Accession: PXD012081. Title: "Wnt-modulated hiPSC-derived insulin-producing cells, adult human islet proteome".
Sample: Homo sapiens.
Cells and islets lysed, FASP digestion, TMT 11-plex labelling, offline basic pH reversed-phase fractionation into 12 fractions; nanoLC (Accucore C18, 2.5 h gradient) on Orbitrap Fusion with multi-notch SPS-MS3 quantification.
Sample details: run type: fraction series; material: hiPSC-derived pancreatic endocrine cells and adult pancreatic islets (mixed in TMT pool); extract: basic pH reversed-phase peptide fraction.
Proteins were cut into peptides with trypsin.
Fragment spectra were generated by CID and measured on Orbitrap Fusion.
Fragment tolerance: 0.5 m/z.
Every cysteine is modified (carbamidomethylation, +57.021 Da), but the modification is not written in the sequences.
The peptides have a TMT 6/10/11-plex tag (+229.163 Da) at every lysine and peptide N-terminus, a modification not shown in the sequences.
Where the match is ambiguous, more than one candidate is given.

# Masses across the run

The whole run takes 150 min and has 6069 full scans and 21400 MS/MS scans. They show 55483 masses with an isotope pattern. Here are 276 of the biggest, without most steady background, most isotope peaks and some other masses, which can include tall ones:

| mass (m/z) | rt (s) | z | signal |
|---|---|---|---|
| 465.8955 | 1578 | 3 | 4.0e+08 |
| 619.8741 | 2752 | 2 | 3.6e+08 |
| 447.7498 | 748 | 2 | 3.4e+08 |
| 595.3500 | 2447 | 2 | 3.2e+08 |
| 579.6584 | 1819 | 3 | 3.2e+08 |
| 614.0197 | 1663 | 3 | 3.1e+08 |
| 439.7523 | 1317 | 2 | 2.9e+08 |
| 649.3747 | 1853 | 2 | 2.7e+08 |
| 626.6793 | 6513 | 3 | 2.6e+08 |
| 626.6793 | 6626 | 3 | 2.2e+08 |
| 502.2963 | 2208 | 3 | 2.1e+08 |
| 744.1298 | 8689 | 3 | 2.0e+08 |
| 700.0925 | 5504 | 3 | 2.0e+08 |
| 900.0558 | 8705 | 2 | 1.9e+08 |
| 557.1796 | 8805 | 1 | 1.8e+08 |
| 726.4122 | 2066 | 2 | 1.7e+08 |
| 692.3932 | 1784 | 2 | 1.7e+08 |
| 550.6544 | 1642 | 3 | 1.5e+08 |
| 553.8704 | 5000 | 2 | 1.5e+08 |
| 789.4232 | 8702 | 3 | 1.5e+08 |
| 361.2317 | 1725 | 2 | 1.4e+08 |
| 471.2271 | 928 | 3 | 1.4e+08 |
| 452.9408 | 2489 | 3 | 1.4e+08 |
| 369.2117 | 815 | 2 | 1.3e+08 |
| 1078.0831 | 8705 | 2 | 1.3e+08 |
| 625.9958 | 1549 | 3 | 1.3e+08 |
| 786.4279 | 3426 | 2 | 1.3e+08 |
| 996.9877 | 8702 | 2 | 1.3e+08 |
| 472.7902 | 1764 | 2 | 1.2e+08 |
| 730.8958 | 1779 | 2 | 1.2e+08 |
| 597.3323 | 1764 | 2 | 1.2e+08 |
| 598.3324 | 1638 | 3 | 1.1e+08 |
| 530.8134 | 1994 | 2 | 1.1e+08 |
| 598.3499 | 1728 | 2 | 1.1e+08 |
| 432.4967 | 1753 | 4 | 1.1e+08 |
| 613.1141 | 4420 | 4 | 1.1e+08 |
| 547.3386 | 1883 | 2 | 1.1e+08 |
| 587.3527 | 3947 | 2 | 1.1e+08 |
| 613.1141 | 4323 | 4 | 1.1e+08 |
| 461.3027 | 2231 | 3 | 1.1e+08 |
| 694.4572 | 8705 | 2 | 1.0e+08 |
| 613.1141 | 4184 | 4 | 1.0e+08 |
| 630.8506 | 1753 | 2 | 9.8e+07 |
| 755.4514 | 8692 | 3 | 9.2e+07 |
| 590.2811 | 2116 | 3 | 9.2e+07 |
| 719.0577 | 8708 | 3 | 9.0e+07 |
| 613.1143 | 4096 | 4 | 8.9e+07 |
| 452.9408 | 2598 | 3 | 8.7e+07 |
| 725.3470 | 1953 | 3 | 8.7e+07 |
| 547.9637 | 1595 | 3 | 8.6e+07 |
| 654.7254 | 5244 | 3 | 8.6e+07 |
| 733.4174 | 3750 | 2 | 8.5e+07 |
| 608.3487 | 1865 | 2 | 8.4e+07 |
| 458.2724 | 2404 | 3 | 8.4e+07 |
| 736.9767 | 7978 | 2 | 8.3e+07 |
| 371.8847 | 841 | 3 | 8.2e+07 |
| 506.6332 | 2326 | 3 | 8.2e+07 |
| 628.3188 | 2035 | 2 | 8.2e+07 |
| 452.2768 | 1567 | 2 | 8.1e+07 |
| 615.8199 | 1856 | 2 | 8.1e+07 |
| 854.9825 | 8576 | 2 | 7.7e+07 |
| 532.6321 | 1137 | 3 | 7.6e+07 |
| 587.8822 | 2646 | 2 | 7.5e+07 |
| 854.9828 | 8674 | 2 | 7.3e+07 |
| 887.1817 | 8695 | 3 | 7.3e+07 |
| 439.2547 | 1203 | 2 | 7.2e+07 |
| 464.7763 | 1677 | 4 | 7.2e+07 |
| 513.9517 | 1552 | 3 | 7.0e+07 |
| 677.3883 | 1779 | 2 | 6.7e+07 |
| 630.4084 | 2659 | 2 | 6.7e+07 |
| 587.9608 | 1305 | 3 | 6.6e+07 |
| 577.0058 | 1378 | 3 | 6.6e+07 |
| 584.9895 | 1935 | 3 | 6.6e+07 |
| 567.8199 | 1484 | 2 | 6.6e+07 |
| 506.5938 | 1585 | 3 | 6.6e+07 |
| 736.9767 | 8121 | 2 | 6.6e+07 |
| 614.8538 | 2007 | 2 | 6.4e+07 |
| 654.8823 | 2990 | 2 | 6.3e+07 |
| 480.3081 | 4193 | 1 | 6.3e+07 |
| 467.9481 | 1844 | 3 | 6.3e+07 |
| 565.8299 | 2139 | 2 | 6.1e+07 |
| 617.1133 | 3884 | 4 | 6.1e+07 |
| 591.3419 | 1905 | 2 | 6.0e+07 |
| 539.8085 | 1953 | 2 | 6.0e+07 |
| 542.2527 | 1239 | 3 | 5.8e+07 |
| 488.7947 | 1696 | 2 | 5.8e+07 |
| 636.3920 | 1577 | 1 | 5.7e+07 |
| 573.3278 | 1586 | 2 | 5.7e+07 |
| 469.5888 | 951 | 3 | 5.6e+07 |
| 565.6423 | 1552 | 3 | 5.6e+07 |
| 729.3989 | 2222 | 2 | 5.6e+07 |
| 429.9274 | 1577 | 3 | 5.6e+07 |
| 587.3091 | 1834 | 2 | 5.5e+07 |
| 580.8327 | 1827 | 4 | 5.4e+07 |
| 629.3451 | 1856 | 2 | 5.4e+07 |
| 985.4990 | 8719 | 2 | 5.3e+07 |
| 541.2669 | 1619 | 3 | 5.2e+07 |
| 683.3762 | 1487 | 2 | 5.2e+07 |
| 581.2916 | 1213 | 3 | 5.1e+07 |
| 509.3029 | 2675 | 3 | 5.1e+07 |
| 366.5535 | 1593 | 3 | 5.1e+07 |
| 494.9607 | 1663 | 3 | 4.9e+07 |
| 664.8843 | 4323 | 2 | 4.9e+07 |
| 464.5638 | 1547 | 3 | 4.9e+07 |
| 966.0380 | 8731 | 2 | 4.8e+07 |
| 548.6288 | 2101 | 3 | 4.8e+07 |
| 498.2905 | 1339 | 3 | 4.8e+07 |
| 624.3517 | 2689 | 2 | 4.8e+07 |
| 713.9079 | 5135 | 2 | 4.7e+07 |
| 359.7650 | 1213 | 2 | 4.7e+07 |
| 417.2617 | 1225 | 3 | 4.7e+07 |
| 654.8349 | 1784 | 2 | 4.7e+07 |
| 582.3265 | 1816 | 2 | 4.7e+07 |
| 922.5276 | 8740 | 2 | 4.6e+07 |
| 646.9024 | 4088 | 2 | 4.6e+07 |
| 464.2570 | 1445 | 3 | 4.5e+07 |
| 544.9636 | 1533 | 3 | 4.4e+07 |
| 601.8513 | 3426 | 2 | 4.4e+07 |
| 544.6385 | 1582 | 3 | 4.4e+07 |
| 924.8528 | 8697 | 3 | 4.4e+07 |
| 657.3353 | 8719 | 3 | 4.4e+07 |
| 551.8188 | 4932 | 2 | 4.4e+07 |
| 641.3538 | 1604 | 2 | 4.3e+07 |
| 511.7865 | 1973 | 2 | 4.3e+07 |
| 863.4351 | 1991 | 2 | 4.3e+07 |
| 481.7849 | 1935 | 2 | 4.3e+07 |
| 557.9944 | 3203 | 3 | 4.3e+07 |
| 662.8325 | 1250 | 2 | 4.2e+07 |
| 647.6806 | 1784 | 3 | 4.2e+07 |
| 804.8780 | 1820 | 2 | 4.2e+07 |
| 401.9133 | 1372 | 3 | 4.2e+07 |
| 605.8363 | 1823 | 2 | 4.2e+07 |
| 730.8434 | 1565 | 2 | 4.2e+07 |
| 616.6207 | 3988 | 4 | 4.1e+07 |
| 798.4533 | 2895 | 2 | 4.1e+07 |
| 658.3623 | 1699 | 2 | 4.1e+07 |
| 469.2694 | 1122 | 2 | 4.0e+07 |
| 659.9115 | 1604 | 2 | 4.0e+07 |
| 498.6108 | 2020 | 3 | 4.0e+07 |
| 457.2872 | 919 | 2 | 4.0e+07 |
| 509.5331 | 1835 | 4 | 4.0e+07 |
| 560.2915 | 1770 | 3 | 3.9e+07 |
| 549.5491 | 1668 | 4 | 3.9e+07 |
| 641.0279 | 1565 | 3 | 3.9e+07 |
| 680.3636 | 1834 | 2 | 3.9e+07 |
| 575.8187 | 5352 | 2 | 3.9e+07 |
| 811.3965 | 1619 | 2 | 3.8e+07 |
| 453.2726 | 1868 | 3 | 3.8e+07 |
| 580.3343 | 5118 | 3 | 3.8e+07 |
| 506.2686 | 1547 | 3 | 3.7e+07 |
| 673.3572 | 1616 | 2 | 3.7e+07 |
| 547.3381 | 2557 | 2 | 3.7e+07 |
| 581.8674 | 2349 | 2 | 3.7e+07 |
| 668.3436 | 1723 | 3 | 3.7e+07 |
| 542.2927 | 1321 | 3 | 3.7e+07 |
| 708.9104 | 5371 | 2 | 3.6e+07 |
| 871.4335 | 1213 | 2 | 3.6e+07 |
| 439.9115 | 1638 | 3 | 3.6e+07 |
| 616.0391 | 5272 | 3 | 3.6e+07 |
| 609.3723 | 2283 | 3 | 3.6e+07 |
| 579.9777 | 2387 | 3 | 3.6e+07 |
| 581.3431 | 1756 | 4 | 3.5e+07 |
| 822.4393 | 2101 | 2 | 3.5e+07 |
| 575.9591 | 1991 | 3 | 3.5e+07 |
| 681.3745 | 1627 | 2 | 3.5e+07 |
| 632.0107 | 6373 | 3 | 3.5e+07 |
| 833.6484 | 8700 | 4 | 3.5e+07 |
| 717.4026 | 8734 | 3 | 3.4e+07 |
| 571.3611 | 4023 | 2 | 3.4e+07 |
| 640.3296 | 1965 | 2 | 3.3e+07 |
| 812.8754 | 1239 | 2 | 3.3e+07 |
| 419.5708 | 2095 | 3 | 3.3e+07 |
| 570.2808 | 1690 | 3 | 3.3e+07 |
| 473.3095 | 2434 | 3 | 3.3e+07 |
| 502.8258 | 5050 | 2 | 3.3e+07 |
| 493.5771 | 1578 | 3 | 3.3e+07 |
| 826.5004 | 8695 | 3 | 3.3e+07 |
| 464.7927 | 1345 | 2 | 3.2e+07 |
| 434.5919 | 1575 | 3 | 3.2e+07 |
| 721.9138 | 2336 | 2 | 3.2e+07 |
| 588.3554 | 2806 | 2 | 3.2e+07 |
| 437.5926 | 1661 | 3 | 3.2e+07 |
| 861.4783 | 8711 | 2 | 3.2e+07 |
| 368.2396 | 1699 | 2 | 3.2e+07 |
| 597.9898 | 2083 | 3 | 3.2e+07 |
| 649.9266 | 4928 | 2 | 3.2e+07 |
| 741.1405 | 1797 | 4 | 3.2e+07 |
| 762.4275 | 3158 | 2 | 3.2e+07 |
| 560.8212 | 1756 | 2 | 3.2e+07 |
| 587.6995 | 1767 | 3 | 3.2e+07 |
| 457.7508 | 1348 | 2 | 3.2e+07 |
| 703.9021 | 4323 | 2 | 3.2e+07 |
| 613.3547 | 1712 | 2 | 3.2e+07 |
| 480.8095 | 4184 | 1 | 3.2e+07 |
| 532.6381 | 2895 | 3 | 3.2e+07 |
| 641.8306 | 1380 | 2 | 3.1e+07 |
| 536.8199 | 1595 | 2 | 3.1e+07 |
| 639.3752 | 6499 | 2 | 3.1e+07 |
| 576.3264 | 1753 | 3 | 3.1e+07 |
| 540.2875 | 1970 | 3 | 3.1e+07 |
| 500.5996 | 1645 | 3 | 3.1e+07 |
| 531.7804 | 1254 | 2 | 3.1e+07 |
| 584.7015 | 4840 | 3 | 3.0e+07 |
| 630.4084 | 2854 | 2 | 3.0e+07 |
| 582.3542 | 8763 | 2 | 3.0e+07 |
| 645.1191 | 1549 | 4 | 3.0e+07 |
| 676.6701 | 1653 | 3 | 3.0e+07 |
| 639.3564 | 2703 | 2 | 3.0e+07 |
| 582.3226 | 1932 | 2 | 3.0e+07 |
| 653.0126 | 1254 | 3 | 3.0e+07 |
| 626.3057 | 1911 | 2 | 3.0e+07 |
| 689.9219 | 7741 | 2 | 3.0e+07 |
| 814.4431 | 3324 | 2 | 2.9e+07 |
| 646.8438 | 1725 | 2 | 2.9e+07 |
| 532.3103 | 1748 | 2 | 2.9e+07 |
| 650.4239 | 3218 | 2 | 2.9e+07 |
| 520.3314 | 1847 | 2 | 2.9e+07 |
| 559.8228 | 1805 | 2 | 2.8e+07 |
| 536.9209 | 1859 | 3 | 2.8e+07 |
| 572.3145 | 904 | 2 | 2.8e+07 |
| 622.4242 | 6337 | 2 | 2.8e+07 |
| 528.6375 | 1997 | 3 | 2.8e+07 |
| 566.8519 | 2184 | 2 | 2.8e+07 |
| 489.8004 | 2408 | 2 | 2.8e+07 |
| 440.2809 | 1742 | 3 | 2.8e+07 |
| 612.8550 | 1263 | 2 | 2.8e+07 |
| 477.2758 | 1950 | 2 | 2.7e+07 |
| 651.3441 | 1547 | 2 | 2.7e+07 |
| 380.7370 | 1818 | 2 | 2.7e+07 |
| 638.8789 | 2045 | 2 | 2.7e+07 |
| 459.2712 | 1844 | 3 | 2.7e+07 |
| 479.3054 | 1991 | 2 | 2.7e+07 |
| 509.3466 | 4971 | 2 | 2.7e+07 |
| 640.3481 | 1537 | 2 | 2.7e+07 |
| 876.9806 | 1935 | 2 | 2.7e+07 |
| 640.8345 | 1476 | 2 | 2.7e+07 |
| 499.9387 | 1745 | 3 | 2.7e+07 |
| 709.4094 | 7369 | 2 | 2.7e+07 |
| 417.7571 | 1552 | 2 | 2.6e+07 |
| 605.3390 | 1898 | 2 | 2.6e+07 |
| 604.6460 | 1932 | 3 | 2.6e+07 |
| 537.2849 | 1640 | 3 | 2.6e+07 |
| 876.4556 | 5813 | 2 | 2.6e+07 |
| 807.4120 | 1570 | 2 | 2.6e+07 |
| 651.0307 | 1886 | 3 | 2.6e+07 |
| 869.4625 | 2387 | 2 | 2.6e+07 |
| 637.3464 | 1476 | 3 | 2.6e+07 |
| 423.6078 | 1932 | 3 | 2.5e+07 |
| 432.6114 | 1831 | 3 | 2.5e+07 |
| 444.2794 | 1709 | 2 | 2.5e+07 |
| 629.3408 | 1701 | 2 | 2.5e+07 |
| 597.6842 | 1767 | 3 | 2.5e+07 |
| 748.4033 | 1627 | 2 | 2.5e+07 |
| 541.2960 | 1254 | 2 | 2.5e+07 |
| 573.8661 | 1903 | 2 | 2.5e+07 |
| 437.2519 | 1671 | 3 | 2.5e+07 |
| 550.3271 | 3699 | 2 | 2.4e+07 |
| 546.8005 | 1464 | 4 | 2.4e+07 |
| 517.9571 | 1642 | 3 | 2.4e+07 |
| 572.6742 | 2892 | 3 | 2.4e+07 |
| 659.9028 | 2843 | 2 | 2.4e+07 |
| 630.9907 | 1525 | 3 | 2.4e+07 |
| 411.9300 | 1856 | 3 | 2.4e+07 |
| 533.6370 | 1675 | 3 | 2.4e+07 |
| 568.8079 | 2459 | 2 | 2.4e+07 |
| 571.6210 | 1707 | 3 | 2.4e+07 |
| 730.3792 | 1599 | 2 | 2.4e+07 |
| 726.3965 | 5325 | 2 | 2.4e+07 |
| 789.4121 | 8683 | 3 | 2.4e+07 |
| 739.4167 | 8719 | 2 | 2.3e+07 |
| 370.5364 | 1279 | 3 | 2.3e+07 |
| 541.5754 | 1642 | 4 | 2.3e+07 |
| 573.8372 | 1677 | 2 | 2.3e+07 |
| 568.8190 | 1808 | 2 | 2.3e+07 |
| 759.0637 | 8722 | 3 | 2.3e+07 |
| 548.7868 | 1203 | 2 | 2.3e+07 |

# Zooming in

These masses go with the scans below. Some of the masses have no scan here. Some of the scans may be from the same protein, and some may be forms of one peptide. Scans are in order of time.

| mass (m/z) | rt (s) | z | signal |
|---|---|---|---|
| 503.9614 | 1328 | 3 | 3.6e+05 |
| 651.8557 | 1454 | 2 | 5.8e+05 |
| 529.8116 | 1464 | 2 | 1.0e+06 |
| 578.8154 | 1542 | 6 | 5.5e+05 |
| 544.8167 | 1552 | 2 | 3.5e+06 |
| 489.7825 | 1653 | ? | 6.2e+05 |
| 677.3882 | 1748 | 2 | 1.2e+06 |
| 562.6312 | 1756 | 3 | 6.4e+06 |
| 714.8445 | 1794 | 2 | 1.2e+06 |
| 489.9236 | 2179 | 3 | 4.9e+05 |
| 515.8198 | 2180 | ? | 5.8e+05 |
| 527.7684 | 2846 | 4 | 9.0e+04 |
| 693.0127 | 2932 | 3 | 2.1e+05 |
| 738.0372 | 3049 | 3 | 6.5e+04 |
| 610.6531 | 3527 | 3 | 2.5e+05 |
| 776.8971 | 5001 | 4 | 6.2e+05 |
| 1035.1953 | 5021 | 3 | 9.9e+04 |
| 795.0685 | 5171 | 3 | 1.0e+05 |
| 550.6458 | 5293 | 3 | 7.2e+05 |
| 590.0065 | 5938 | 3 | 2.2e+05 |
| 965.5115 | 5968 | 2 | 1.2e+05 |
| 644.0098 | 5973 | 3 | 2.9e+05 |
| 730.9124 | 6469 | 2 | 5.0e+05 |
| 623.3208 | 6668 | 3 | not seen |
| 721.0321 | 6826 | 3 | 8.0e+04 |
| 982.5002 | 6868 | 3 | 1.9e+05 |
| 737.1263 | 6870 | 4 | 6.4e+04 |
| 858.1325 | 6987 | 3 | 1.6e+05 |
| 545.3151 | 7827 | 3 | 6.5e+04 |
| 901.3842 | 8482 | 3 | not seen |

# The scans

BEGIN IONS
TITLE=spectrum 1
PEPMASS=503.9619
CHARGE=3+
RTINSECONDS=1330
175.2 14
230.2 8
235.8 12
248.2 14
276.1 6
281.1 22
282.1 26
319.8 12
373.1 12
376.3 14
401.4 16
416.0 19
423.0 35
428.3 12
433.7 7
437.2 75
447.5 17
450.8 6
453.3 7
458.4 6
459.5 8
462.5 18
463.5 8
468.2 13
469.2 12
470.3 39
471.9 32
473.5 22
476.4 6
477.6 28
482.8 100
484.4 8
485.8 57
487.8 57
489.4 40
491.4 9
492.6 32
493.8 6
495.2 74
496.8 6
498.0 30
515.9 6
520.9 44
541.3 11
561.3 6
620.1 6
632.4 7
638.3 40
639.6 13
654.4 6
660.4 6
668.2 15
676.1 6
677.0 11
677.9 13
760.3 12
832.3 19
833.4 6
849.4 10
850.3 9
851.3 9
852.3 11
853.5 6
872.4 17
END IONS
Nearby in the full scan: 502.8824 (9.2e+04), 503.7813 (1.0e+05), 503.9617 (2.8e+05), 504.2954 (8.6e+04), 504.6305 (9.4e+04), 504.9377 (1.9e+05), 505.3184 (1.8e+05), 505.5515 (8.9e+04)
Ions assigned: 175.2 y1 | 235.8 y4++ | 276.1 y2 | 319.8 y6++ | 373.1 y3 | 401.4 b6++ | 437.2 b7++ | 453.3 y4-NH3 | 470.3 y4 | 476.4 b8-H2O++ | 498.0 prec-H2O+++ | 520.9 b9++ | 541.3 y5 | 638.3 y6 | 872.4 b7
ID: RGTLSGAPAPPTR
How sure: almost certain
Could also be: none found
From: Kinesin-like protein KIFC1 (KIFC1, Q9BW19)

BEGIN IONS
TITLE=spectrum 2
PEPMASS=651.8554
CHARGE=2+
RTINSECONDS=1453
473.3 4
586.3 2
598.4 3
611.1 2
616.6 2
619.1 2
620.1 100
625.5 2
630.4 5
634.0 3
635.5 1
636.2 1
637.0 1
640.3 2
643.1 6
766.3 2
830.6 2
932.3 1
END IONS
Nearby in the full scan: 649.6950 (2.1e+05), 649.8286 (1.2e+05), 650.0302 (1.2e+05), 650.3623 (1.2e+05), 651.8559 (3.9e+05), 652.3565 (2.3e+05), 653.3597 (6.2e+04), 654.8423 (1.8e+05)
Ions assigned: 473.3 b2 | 640.3 b4-NH3 | 830.6 y8
ID: QDLAAGM(+15.99)PVR
How sure: highly likely
Could also be: none found
From: Protein zyg-11 homolog B (ZYG11B, Q9C0D3)

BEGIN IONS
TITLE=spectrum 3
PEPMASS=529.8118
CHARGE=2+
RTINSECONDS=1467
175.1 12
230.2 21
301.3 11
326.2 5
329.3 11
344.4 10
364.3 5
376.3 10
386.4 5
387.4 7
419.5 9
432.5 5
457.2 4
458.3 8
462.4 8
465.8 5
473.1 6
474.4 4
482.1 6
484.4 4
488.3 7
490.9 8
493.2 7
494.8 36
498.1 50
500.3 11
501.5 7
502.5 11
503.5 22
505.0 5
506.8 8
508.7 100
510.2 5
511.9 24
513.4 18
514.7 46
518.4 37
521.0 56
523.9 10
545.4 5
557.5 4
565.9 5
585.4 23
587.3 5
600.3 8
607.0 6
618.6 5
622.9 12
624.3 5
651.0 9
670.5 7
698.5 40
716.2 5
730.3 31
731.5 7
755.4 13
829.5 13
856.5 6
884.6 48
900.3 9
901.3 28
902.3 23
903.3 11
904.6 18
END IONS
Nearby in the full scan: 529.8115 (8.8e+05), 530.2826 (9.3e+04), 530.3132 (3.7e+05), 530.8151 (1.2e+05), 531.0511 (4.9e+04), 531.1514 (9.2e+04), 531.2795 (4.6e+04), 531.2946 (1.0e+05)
Ions assigned: 175.1 y1 | 301.3 a1 | 329.3 b1 | 386.4 b2 | 457.2 y4-NH3 | 474.4 y4 | 521.0 prec-H2O++ | 545.4 y5 | 585.4 b4 | 670.5 a5 | 698.5 b5 | 730.3 y7 | 731.5 y7 isotope | 755.4 b6 | 856.5 a7 | 884.6 b7
ID: VGQALGER
How sure: almost certain
Could also be: none found
From: Trafficking protein particle complex subunit 6A (TRAPPC6A, O75865)

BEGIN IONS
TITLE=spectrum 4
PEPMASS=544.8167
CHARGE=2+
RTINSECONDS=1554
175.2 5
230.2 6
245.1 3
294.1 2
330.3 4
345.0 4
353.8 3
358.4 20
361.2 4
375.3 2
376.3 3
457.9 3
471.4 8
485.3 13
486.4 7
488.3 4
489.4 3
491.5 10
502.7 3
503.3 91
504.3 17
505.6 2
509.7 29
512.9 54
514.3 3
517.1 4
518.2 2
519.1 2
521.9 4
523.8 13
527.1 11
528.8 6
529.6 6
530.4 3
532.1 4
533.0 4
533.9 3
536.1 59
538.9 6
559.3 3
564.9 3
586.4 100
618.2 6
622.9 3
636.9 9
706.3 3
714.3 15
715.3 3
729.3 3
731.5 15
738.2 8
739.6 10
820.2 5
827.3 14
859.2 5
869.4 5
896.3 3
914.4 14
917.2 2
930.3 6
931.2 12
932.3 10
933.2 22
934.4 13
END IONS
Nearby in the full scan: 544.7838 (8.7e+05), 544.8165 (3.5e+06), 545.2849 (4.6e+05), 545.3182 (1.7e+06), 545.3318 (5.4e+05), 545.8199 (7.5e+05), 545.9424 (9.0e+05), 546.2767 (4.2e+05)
Ions assigned: 175.2 y1 | 245.1 y2-NH3 | 330.3 a1 | 358.4 b1 | 375.3 y3 | 471.4 b2 | 485.3 y4-H2O | 503.3 y4 | 504.3 y4 isotope | 536.1 prec-H2O++ | 586.4 b3 | 618.2 y5 | 714.3 b4 or y6-NH3 | 731.5 y6 | 827.3 b5 | 914.4 b6
ID: QLDQLSR
How sure: almost certain
Could also be: none found
From: SCY1-like protein 2 (SCYL2, Q6P3W7)

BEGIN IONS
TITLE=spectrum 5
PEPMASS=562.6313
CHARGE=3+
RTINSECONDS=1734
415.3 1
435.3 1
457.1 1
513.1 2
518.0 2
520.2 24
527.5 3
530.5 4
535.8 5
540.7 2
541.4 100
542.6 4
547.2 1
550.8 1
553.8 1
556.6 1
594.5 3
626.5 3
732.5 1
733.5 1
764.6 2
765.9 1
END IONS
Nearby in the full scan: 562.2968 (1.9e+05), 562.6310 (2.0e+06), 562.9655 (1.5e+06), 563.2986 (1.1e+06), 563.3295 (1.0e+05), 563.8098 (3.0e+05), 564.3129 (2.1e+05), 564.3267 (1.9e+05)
Ions assigned: 626.5 b6++
ID: LKECM(+15.99)DM(+15.99)LR
How sure: highly likely
Could also be: none found
From: Glutaminase kidney isoform, mitochondrial (GLS, O94925)

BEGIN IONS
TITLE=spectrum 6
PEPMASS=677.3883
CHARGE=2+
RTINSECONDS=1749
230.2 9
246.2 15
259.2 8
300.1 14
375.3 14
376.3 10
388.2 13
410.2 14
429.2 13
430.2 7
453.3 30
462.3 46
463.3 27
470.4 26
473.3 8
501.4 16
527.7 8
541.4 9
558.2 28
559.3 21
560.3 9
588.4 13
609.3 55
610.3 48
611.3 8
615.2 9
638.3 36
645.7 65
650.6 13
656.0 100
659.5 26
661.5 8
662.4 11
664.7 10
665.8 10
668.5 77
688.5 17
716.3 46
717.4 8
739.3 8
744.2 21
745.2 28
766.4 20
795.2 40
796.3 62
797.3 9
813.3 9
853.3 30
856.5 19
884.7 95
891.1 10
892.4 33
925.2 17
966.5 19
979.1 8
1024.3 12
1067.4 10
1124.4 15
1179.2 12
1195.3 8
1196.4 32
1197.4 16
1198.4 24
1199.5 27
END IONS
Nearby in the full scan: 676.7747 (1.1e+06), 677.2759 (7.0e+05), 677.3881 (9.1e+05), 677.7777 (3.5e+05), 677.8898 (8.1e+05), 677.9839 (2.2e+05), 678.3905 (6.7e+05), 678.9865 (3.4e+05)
Compared with scan 1, the neutral mass is about 156.10 Da lighter. The peaks in common include scan 1's y4, y5 and y6. Moved by the same mass: that scan's b7 to 716.3 (b6 here).
Ions assigned: 388.2 b2 | 453.3 y4-NH3 | 470.4 y4 | 473.3 a3 | 501.4 b3 | 541.4 y5 | 588.4 b4 | 638.3 y6 | 668.5 prec-H2O++ | 716.3 b6 | 717.4 b6 isotope | 766.4 y8 | 813.3 b7 | 853.3 y9 | 884.7 b8 | 966.5 y10 | 1067.4 y11
ID: GTLSGAPAPPTR
How sure: almost certain
Could also be: none found
From: Kinesin-like protein KIFC1 (KIFC1, Q9BW19)

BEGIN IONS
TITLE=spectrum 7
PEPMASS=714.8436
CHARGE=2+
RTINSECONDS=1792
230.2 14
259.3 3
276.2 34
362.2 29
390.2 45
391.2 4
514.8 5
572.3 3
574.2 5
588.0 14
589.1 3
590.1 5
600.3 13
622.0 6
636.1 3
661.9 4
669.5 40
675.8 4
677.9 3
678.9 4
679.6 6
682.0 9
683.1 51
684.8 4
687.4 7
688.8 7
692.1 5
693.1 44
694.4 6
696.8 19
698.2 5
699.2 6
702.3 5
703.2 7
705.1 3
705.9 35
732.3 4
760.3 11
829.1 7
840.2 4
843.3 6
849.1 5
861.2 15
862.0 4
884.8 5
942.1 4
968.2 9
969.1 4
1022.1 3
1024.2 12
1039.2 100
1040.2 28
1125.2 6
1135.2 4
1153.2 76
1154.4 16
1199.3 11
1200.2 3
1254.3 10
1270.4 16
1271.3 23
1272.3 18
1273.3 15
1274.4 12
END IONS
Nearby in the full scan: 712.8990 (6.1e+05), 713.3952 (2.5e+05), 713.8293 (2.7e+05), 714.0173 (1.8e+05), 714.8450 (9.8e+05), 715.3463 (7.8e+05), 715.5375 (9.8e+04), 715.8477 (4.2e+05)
Ions assigned: 276.2 y2 | 362.2 a1 | 390.2 b1 | 391.2 b1 isotope | 572.3 a3 | 600.3 b3 | 669.5 y5 | 705.9 prec-H2O++ | 760.3 b4 | 829.1 y6 | 843.3 b5-H2O | 861.2 b5 | 862.0 b5 isotope | 942.1 y7 | 1024.2 b6 | 1039.2 y8 | 1040.2 y8 isotope | 1153.2 b7 | 1154.4 b7 isotope | 1254.3 b8
ID: CPLCTYETR
How sure: almost certain
Could also be: none found
From: Zinc finger protein 800 (ZNF800, Q2TB10)

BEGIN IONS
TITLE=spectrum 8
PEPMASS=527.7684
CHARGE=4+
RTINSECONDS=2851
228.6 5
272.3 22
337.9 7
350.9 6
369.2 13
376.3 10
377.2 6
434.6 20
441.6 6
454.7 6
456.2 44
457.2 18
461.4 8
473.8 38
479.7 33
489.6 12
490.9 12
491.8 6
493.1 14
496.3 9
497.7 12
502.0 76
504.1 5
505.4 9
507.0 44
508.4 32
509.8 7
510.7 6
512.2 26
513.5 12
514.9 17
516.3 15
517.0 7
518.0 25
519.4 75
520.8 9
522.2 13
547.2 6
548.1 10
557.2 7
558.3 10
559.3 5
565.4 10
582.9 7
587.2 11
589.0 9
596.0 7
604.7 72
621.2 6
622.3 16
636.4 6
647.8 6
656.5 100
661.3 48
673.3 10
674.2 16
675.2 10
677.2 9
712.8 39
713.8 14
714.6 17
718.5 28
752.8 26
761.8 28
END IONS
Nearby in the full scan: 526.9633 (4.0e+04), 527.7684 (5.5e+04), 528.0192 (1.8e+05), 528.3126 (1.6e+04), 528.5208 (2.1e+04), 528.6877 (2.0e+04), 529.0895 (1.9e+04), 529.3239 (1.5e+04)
Ions assigned: 228.6 y4++ | 369.2 y3 | 456.2 y4 | 457.2 y4 isotope | 479.7 y13+++ | 490.9 b7++ | 508.4 y9++ | 558.3 b3 | 587.2 y5 | 604.7 b9++ | 661.3 b10++ | 673.3 b4 | 674.2 y6
ID: NVDDGHIININSMSGHR
How sure: almost certain
Could also be: none found
From: Dehydrogenase/reductase SDR family member 11 (DHRS11, Q6UWP2)

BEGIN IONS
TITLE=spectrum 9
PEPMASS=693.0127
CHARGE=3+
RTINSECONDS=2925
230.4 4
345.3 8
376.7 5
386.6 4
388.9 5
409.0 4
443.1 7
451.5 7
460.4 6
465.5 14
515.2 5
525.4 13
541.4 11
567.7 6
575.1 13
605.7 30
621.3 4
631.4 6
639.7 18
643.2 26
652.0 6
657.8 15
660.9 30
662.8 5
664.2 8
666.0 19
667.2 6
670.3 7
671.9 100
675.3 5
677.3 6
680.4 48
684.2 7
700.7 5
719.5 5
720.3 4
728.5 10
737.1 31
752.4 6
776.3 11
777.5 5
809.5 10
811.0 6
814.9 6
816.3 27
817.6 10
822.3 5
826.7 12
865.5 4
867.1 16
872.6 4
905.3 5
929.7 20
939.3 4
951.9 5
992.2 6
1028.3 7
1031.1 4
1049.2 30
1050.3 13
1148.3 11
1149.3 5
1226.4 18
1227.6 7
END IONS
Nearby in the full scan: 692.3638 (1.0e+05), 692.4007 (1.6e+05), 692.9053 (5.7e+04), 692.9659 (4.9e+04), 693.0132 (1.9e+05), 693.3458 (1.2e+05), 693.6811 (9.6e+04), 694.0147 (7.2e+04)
Ions assigned: 525.4 y9++ | 575.1 y10++ | 631.4 y11++ | 684.2 b4-H2O | 737.1 y13++ | 776.3 y6 | 809.5 b12++ | 816.3 b5 | 867.1 b13++ | 905.3 y7 | 951.9 b15++ | 1028.3 b7 | 1049.2 y9 | 1050.3 y9 isotope | 1148.3 y10 | 1149.3 y10 isotope
ID: IM(+15.99)DPNIVGSEH(+15.99)YDVAR
How sure: about even
Could also be: none found
From: ATP synthase F(1) complex subunit beta, mitochondrial (ATP5F1B, P06576), if the peptide is right

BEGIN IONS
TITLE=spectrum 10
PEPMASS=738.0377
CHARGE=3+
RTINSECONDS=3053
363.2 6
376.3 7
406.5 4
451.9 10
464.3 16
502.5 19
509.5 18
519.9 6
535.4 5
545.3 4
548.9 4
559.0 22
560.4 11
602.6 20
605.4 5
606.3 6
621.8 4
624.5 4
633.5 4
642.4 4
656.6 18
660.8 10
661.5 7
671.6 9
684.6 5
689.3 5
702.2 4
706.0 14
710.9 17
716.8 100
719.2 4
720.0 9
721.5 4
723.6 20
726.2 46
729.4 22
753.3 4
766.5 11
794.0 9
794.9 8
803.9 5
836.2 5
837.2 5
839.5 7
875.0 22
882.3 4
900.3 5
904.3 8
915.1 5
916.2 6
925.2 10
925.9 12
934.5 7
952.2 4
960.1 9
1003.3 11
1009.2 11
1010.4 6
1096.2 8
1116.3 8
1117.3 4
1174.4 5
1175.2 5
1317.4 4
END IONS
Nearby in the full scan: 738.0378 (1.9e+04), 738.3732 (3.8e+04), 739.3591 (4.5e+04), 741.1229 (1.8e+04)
Ions assigned: 363.2 y3 | 464.3 y4 | 502.5 b8++ | 535.4 y5 | 545.3 b3 | 548.9 y11++ | 559.0 b9++ | 602.6 b10++ | 605.4 y12++ | 606.3 y6 | 723.6 b13++ | 766.5 y7 | 803.9 b14++ | 839.5 b15++ | 875.0 b16++ | 904.3 b7 | 925.9 b17++ | 960.1 b18-H2O++ | 1003.3 b8 | 1009.2 y10 | 1010.4 y10 isotope
ID: TLTSSGQVISGDACAATSTR
How sure: highly likely
Could also be: none found
From: Kinesin-like protein KIF21B (KIF21B, O75037)

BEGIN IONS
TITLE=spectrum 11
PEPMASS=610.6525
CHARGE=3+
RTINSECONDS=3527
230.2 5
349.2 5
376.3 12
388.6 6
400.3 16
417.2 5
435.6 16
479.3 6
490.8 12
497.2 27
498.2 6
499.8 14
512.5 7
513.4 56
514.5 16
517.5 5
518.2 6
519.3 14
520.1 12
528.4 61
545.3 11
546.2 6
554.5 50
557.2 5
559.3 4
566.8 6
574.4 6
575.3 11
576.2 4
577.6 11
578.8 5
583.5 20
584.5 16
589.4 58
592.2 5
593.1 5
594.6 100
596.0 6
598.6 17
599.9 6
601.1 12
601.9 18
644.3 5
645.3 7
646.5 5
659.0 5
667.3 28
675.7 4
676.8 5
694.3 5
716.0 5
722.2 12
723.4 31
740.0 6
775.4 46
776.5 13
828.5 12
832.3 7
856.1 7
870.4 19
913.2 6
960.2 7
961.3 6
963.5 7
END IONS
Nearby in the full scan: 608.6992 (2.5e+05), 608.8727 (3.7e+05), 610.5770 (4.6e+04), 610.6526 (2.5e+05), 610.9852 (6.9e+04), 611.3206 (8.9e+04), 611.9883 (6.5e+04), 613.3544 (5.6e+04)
Ions assigned: 400.3 y4 or b2 | 435.6 y8++ | 479.3 y5-H2O | 490.8 y9-H2O++ | 497.2 y5 | 498.2 y5 isotope | 499.8 y9++ | 513.4 b3 | 514.5 b3 isotope | 519.3 y10-H2O++ | 528.4 y10++ | 545.3 b8-H2O++ | 554.5 b8++ | 667.3 b10++ | 723.4 y7 | 775.4 b5 | 776.5 b5 isotope | 828.5 b14++ | 870.4 y8
ID: VALVYGQM(+15.99)N(-17.03)EPPGAR
How sure: more likely than not
Could also be: none found
From: ATP synthase F(1) complex subunit beta, mitochondrial (ATP5F1B, P06576), if the peptide is right

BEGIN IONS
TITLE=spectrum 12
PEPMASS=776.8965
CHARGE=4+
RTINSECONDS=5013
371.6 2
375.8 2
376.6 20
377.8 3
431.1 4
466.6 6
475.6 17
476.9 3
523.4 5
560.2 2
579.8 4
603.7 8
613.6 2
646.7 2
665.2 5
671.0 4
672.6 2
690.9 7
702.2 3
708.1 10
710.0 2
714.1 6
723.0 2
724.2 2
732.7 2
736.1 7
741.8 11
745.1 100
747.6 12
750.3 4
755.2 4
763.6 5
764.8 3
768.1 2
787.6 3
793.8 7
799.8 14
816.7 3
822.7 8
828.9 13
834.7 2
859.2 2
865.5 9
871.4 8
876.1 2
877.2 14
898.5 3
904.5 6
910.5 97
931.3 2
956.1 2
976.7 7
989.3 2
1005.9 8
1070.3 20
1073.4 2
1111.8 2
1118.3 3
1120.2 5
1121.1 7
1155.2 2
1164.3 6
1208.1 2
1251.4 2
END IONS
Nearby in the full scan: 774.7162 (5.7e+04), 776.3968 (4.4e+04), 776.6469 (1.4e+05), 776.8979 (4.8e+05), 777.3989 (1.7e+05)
Ions assigned: 376.6 y1 | 377.8 y1 isotope | 475.6 y2 | 603.7 y3 | 690.9 y4 | 787.6 b13++ | 877.2 y23+++
ID: CSLQ(+0.98)AAAILDANDAHQTETSSSQVK
How sure: more likely than not
Could also be: CSLQAAAILDAN(+0.98)DAHQTETSSSQVK (less likely)
Positional isomers that this scan does not fully resolve.
From: Signal recognition particle subunit SRP68 (SRP68, Q9UHB9), if the peptide is right

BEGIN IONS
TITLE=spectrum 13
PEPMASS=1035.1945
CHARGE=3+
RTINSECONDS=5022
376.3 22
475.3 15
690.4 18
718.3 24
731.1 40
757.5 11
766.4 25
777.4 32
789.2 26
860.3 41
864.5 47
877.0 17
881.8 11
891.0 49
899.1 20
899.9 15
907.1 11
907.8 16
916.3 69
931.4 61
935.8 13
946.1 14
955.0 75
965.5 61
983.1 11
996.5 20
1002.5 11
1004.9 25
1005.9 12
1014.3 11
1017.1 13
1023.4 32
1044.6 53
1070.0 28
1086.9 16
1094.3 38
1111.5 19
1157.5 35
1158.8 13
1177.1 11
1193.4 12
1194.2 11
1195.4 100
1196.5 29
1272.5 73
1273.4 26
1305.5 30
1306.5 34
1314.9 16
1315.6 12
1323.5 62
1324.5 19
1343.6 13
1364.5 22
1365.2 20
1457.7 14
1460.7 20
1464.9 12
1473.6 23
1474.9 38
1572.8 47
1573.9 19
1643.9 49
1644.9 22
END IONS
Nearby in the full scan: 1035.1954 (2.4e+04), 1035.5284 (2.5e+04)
Ions assigned: 376.3 y1 | 475.3 y2 | 690.4 y4 | 718.3 b4 | 731.1 y11++ | 766.4 y12++ | 777.4 y5 | 789.2 b5 | 860.3 b6 | 864.5 y6 | 881.8 b15-H2O++ | 891.0 b15++ | 916.3 y15++ | 931.4 b7 | 946.1 b16-H2O++ | 955.0 b16++ | 965.5 y7 | 996.5 b17-H2O++ | 1044.6 b8 | 1070.0 b18++ | 1086.9 y18++ | 1094.3 y8 | 1111.5 b19-H2O++ | 1157.5 b9 | 1193.4 y21++ | 1195.4 y9 | 1196.5 y9 isotope | 1272.5 b10 | 1273.4 b10 isotope | 1314.9 b23++ | 1323.5 y10 | 1324.5 y10 isotope | 1343.6 b11 | 1364.5 b24++ | 1457.7 b12 | 1460.7 y11 | 1572.8 b13 | 1573.9 b13 isotope | 1643.9 b14 | 1644.9 b14 isotope
ID: CSLQAAAILDANDAHQTETSSSQVK
How sure: almost certain
Could also be: none found
From: Signal recognition particle subunit SRP68 (SRP68, Q9UHB9)

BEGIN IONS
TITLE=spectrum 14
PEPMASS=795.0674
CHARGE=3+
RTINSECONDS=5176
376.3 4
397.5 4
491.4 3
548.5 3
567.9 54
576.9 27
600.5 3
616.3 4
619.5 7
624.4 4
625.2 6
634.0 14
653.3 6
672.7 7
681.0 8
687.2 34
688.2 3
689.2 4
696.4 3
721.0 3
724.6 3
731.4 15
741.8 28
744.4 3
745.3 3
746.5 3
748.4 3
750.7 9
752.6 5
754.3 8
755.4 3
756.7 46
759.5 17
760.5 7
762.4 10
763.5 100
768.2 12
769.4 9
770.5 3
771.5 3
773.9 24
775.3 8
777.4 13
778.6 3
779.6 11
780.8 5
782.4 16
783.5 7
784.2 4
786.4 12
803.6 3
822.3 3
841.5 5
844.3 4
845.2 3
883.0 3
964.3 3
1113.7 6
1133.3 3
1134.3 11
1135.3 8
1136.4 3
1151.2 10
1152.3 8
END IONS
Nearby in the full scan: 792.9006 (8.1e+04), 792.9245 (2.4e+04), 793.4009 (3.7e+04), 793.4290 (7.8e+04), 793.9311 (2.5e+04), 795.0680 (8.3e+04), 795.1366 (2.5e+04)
Ions assigned: none
ID: not identified

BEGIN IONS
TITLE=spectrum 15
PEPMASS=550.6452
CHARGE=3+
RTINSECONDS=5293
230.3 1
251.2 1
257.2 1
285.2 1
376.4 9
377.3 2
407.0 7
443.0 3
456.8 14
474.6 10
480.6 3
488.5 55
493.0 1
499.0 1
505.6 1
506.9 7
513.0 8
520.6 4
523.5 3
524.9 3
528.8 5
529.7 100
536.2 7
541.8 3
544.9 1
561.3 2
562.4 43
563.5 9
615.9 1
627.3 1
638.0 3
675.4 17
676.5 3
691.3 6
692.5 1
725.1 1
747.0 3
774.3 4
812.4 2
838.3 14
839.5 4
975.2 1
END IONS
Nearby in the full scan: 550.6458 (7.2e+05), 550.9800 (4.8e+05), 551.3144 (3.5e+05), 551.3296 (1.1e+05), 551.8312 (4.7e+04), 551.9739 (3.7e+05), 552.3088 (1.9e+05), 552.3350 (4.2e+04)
Ions assigned: 376.4 y1 | 377.3 y1 isotope | 407.0 y4++ | 488.5 b6++ | 529.7 y6++ | 562.4 y2 | 563.5 y2 isotope | 675.4 y3 | 676.5 y3 isotope | 691.3 b4 | 692.5 b4 isotope | 838.3 b5 | 839.5 b5 isotope
ID: M(+15.99)NTVFHIWK
How sure: almost certain
Could also be: none found
From: Protein NipSnap homolog 3A (NIPSNAP3A, Q9UFN0)

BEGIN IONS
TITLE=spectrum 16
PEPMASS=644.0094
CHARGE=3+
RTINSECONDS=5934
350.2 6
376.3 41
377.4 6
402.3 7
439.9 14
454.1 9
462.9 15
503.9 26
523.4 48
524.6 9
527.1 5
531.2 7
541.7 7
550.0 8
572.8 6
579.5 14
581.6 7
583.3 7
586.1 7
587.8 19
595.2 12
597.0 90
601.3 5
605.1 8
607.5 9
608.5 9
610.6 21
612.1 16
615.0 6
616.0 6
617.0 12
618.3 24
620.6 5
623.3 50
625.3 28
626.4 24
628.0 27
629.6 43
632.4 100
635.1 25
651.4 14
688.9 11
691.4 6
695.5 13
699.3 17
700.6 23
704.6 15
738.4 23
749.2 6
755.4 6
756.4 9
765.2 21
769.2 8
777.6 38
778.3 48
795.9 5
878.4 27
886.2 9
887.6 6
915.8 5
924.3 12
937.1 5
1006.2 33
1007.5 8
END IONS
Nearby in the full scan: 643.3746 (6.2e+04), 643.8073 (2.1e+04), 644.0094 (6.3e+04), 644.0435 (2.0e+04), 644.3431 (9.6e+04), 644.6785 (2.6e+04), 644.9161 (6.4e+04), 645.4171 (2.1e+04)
Ions assigned: 376.3 y1 | 377.4 y1 isotope | 439.9 b6++ | 462.9 y5++ | 503.9 b7++ | 523.4 y2 | 524.6 y2 isotope | 527.1 y6++ | 583.3 y7++ | 587.8 b8-H2O++ | 597.0 b8++ | 618.3 b4 | 651.4 y3 | 695.5 b10-H2O++ | 704.6 b10++ | 738.4 y4 | 765.2 b5 | 778.3 b11++ | 878.4 b6 | 924.3 y5 | 1006.2 b7
ID: TGETM(+15.99)IQWSQFK
How sure: almost certain
Could also be: none found
From: Serine/threonine-protein phosphatase 4 regulatory subunit 2 (PPP4R2, Q9NY27)

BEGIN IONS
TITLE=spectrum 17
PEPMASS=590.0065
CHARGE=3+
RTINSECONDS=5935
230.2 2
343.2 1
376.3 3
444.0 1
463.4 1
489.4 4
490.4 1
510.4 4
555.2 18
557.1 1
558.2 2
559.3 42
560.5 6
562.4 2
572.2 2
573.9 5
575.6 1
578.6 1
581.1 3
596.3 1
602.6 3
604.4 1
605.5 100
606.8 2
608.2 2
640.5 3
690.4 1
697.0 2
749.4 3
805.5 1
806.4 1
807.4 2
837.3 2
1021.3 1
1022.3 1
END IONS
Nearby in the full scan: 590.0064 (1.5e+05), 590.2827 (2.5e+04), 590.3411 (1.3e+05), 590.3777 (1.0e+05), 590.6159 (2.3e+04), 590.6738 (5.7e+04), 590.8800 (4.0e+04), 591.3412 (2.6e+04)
Ions assigned: 376.3 y1 | 489.4 y2 | 490.4 y2 isotope | 510.4 b7++ | 559.3 b3 | 560.5 b3 isotope | 602.6 y3 | 605.5 y8++ | 640.5 b9++ | 697.0 b10++ | 749.4 y4
ID: DVDPPEHFILK
How sure: almost certain
Could also be: none found
From: Arginase-2, mitochondrial (ARG2, P78540)

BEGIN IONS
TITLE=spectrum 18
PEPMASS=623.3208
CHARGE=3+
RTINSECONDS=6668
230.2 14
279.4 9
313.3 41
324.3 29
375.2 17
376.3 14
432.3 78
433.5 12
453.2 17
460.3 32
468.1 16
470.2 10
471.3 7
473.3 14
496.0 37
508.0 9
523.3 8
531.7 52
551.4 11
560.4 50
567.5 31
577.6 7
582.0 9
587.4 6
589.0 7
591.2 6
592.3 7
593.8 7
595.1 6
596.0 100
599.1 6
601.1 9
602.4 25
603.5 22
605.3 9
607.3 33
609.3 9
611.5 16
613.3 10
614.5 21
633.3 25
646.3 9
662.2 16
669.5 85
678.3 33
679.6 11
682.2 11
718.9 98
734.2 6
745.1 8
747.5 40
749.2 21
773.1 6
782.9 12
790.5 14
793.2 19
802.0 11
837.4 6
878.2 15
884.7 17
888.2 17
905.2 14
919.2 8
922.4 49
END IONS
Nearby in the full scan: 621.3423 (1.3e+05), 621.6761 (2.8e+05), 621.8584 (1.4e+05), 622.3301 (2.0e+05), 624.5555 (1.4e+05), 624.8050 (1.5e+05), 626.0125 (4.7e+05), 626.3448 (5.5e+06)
Ions assigned: 375.2 y3 or y7++ | 432.3 y4 | 496.0 b7++ | 551.4 b8-H2O++ | 560.4 b8++ | 596.0 b9++ | 662.2 b4 | 669.5 b10++ | 678.3 y6 | 718.9 b11++ | 747.5 b12++ | 749.2 y7 | 782.9 b13++ | 790.5 b5 | 878.2 y8
ID: AM(+15.99)TLQEAEAFVGAER
How sure: almost certain
Could also be: none found
From: Plexin-B2 (PLXNB2, O15031)

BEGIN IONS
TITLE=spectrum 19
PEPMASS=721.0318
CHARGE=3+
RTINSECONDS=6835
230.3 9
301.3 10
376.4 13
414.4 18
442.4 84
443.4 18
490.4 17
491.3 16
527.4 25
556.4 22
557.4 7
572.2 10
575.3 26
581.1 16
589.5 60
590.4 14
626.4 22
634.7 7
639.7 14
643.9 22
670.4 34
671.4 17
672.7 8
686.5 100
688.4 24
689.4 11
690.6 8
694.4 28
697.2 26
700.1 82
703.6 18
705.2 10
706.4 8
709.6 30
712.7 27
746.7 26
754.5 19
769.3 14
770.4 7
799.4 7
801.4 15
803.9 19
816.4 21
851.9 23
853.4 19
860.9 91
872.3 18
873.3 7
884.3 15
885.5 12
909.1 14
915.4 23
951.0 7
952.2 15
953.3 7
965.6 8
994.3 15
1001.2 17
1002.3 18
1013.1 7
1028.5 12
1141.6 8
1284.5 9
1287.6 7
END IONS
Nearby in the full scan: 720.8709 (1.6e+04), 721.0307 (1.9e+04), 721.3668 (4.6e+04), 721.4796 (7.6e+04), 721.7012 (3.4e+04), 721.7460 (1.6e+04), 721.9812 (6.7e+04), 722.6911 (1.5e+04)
Ions assigned: 301.3 a1 | 414.4 a2 | 442.4 b2 or y4 | 556.4 y5 | 557.4 y5 isotope | 581.1 y10++ | 589.5 b3 | 590.4 b3 isotope | 639.7 b9++ | 670.4 y6 | 671.4 y6 isotope | 686.5 b4 | 697.2 b10++ | 746.7 b11++ | 860.9 y15++ or b13++ | 909.1 b14++ | 994.3 b16++
ID: VIFPDAEM(+15.99)EDVNNPGLR
How sure: almost certain
Could also be: none found
From: Mitochondrial tRNA methylthiotransferase CDK5RAP1 (CDK5RAP1, Q96SZ6)

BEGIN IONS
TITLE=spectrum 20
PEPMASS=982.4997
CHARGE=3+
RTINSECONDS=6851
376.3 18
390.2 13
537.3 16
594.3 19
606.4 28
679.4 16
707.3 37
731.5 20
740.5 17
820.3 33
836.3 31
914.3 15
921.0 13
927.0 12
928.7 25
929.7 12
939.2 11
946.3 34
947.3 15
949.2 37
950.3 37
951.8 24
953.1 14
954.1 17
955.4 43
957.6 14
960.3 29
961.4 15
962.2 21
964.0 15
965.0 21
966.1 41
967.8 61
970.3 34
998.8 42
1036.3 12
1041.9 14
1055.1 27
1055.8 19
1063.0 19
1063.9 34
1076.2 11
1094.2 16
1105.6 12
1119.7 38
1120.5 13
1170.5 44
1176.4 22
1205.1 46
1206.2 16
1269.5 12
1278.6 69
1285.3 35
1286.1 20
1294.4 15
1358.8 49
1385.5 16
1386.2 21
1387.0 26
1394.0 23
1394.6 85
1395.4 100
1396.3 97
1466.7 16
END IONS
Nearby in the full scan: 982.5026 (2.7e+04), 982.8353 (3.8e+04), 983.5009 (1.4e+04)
Ions assigned: 390.2 b1 | 594.3 b3 | 707.3 b4 | 740.5 y10++ | 820.3 b5 | 836.3 y5 | 955.4 y14++ | 998.8 y15++ | 1036.3 b7 | 1055.8 b16++ | 1063.9 y16++ | 1119.7 y17++ | 1170.5 b18++ | 1176.4 y18++ | 1205.1 y19++ | 1269.5 y20-H2O++ | 1278.6 y20++ | 1285.3 b20++ | 1466.7 b11
ID: CFGLIESSTLEQTREETETEK
How sure: almost certain
Could also be: none found
From: Proteasome activator complex subunit 4 (PSME4, Q14997)

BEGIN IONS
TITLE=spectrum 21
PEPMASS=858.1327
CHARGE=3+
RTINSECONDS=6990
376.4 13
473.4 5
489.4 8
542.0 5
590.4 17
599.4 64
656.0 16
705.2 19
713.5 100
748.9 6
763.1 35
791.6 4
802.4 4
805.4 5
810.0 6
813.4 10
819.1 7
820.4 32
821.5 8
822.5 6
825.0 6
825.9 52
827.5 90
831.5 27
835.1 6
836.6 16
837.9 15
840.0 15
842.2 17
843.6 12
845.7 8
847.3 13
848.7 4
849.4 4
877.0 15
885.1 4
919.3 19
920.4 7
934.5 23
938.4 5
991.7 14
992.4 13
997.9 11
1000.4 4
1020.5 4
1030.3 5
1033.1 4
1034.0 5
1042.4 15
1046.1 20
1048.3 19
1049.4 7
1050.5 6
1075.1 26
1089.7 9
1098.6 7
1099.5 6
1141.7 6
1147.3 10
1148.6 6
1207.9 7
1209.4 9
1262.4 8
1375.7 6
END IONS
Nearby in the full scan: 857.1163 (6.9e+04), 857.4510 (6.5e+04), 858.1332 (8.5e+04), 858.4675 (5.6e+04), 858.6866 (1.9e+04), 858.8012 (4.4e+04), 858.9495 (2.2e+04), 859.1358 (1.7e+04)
Ions assigned: 376.4 y1 | 489.4 y2 | 590.4 y3 or b6-H2O++ | 599.4 b6++ | 656.0 b7++ | 705.2 y4 | 713.5 b8++ | 763.1 b9++ | 802.4 y5-H2O | 820.4 y5 | 821.5 y5 isotope | 827.5 y12++ or b10++ | 877.0 b11++ | 919.3 y6 or b4 | 934.5 b12++ | 991.7 b13++ | 1030.3 y7-H2O | 1042.4 b14++ | 1048.3 y7 | 1049.4 y7 isotope | 1147.3 y8 | 1262.4 y9 | 1375.7 y10
ID: KTACYDIDVEVDDTLK
How sure: almost certain
Could also be: none found
From: SWI/SNF-related matrix-associated actin-dependent regulator of chromatin subfamily D member 1 (SMARCD1, Q96GM5)

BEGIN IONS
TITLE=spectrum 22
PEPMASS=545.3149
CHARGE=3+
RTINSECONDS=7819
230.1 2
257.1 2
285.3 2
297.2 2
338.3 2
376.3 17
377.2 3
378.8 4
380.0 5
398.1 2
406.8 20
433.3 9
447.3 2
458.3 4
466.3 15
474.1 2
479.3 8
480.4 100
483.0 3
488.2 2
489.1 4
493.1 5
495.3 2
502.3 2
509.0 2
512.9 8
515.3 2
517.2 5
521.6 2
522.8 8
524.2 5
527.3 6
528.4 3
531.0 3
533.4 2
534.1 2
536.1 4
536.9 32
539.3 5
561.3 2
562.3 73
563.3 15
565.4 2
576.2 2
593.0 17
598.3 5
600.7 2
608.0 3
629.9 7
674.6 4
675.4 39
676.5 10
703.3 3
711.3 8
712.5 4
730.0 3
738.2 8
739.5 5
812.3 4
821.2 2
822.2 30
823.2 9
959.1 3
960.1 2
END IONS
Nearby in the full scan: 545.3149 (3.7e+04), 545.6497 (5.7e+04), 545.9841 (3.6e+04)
Against scan 15, this peptide measures about 15.99 Da lighter. Shared peaks include that scan's y1, y2, y3 and y4++. Shifted by that mass: that scan's b5 to 822.2.
Ions assigned: 376.3 y1 | 377.2 y1 isotope | 406.8 y4++ | 480.4 y5++ or b6++ | 536.9 b7++ | 562.3 y2 | 563.3 y2 isotope | 629.9 b8++ | 675.4 y3 | 676.5 y3 isotope | 822.2 b5 | 823.2 b5 isotope
ID: MNTVFHIWK
How sure: highly likely
Could also be: none found
From: Protein NipSnap homolog 3A (NIPSNAP3A, Q9UFN0)

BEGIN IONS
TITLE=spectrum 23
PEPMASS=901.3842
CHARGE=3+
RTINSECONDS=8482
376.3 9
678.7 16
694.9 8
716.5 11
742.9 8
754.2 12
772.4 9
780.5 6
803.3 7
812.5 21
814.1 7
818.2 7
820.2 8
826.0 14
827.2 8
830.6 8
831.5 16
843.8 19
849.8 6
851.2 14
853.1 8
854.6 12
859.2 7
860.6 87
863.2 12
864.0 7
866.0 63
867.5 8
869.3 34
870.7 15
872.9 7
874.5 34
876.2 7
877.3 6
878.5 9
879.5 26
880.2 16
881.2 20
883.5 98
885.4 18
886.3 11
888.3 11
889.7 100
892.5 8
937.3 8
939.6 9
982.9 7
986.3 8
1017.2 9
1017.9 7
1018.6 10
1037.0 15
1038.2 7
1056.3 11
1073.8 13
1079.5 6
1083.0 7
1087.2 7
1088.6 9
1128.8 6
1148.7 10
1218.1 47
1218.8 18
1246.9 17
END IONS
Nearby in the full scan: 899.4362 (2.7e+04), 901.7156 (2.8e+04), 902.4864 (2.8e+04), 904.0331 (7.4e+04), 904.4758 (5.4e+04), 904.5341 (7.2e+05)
Ions assigned: none
ID: unassigned

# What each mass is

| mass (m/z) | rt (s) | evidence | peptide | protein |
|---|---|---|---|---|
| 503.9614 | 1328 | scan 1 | RGTLSGAPAPPTR | KIFC1 |
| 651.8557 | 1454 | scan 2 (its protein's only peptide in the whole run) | QDLAAGM(+15.99)PVR | ZYG11B (rests on one peptide) |
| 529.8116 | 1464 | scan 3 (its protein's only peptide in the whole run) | VGQALGER | TRAPPC6A (rests on one peptide) |
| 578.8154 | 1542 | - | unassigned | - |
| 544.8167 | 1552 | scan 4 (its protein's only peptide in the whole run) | QLDQLSR | SCYL2 (rests on one peptide) |
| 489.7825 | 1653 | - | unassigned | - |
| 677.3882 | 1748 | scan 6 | GTLSGAPAPPTR | KIFC1 |
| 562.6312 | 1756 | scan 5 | LKECM(+15.99)DM(+15.99)LR | GLS |
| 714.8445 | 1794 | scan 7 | CPLCTYETR | ZNF800 |
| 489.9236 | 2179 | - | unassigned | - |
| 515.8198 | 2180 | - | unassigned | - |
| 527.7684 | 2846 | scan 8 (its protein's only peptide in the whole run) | NVDDGHIININSMSGHR | DHRS11 (rests on one peptide) |
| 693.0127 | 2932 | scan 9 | IM(+15.99)DPNIVGSEH(+15.99)YDVAR (only a guess) | ATP5F1B, if the peptide is right |
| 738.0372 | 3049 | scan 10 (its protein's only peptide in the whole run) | TLTSSGQVISGDACAATSTR | KIF21B (rests on one peptide) |
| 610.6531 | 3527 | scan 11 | VALVYGQM(+15.99)N(-17.03)EPPGAR (uncertain) | ATP5F1B, if the peptide is right |
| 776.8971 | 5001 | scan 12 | CSLQ(+0.98)AAAILDANDAHQTETSSSQVK (uncertain) | SRP68, if the peptide is right |
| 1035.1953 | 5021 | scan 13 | CSLQAAAILDANDAHQTETSSSQVK | SRP68 |
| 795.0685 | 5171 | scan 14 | unassigned | - |
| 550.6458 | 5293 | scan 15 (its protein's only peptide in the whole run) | M(+15.99)NTVFHIWK | NIPSNAP3A (rests on one peptide) |
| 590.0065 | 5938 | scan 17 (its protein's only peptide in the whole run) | DVDPPEHFILK | ARG2 (rests on one peptide) |
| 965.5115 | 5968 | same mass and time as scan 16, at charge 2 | TGETM(+15.99)IQWSQFK | PPP4R2 |
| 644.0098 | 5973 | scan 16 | TGETM(+15.99)IQWSQFK | PPP4R2 |
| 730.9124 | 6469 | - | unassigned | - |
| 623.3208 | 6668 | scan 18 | AM(+15.99)TLQEAEAFVGAER | PLXNB2 |
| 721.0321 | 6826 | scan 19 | VIFPDAEM(+15.99)EDVNNPGLR | CDK5RAP1 |
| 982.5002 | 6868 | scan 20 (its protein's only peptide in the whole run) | CFGLIESSTLEQTREETETEK | PSME4 (rests on one peptide) |
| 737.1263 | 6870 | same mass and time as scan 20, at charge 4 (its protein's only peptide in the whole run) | CFGLIESSTLEQTREETETEK | PSME4 (rests on one peptide) |
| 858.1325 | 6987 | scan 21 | KTACYDIDVEVDDTLK | SMARCD1 |
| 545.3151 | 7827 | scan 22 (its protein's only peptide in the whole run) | MNTVFHIWK | NIPSNAP3A (rests on one peptide) |
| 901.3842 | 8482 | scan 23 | unassigned | - |

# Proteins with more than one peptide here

- Scans 1 and 6: 2 peptides of Kinesin-like protein KIFC1 (KIFC1, Q9BW19). These scans cover residues 357-369 of its 673 residues.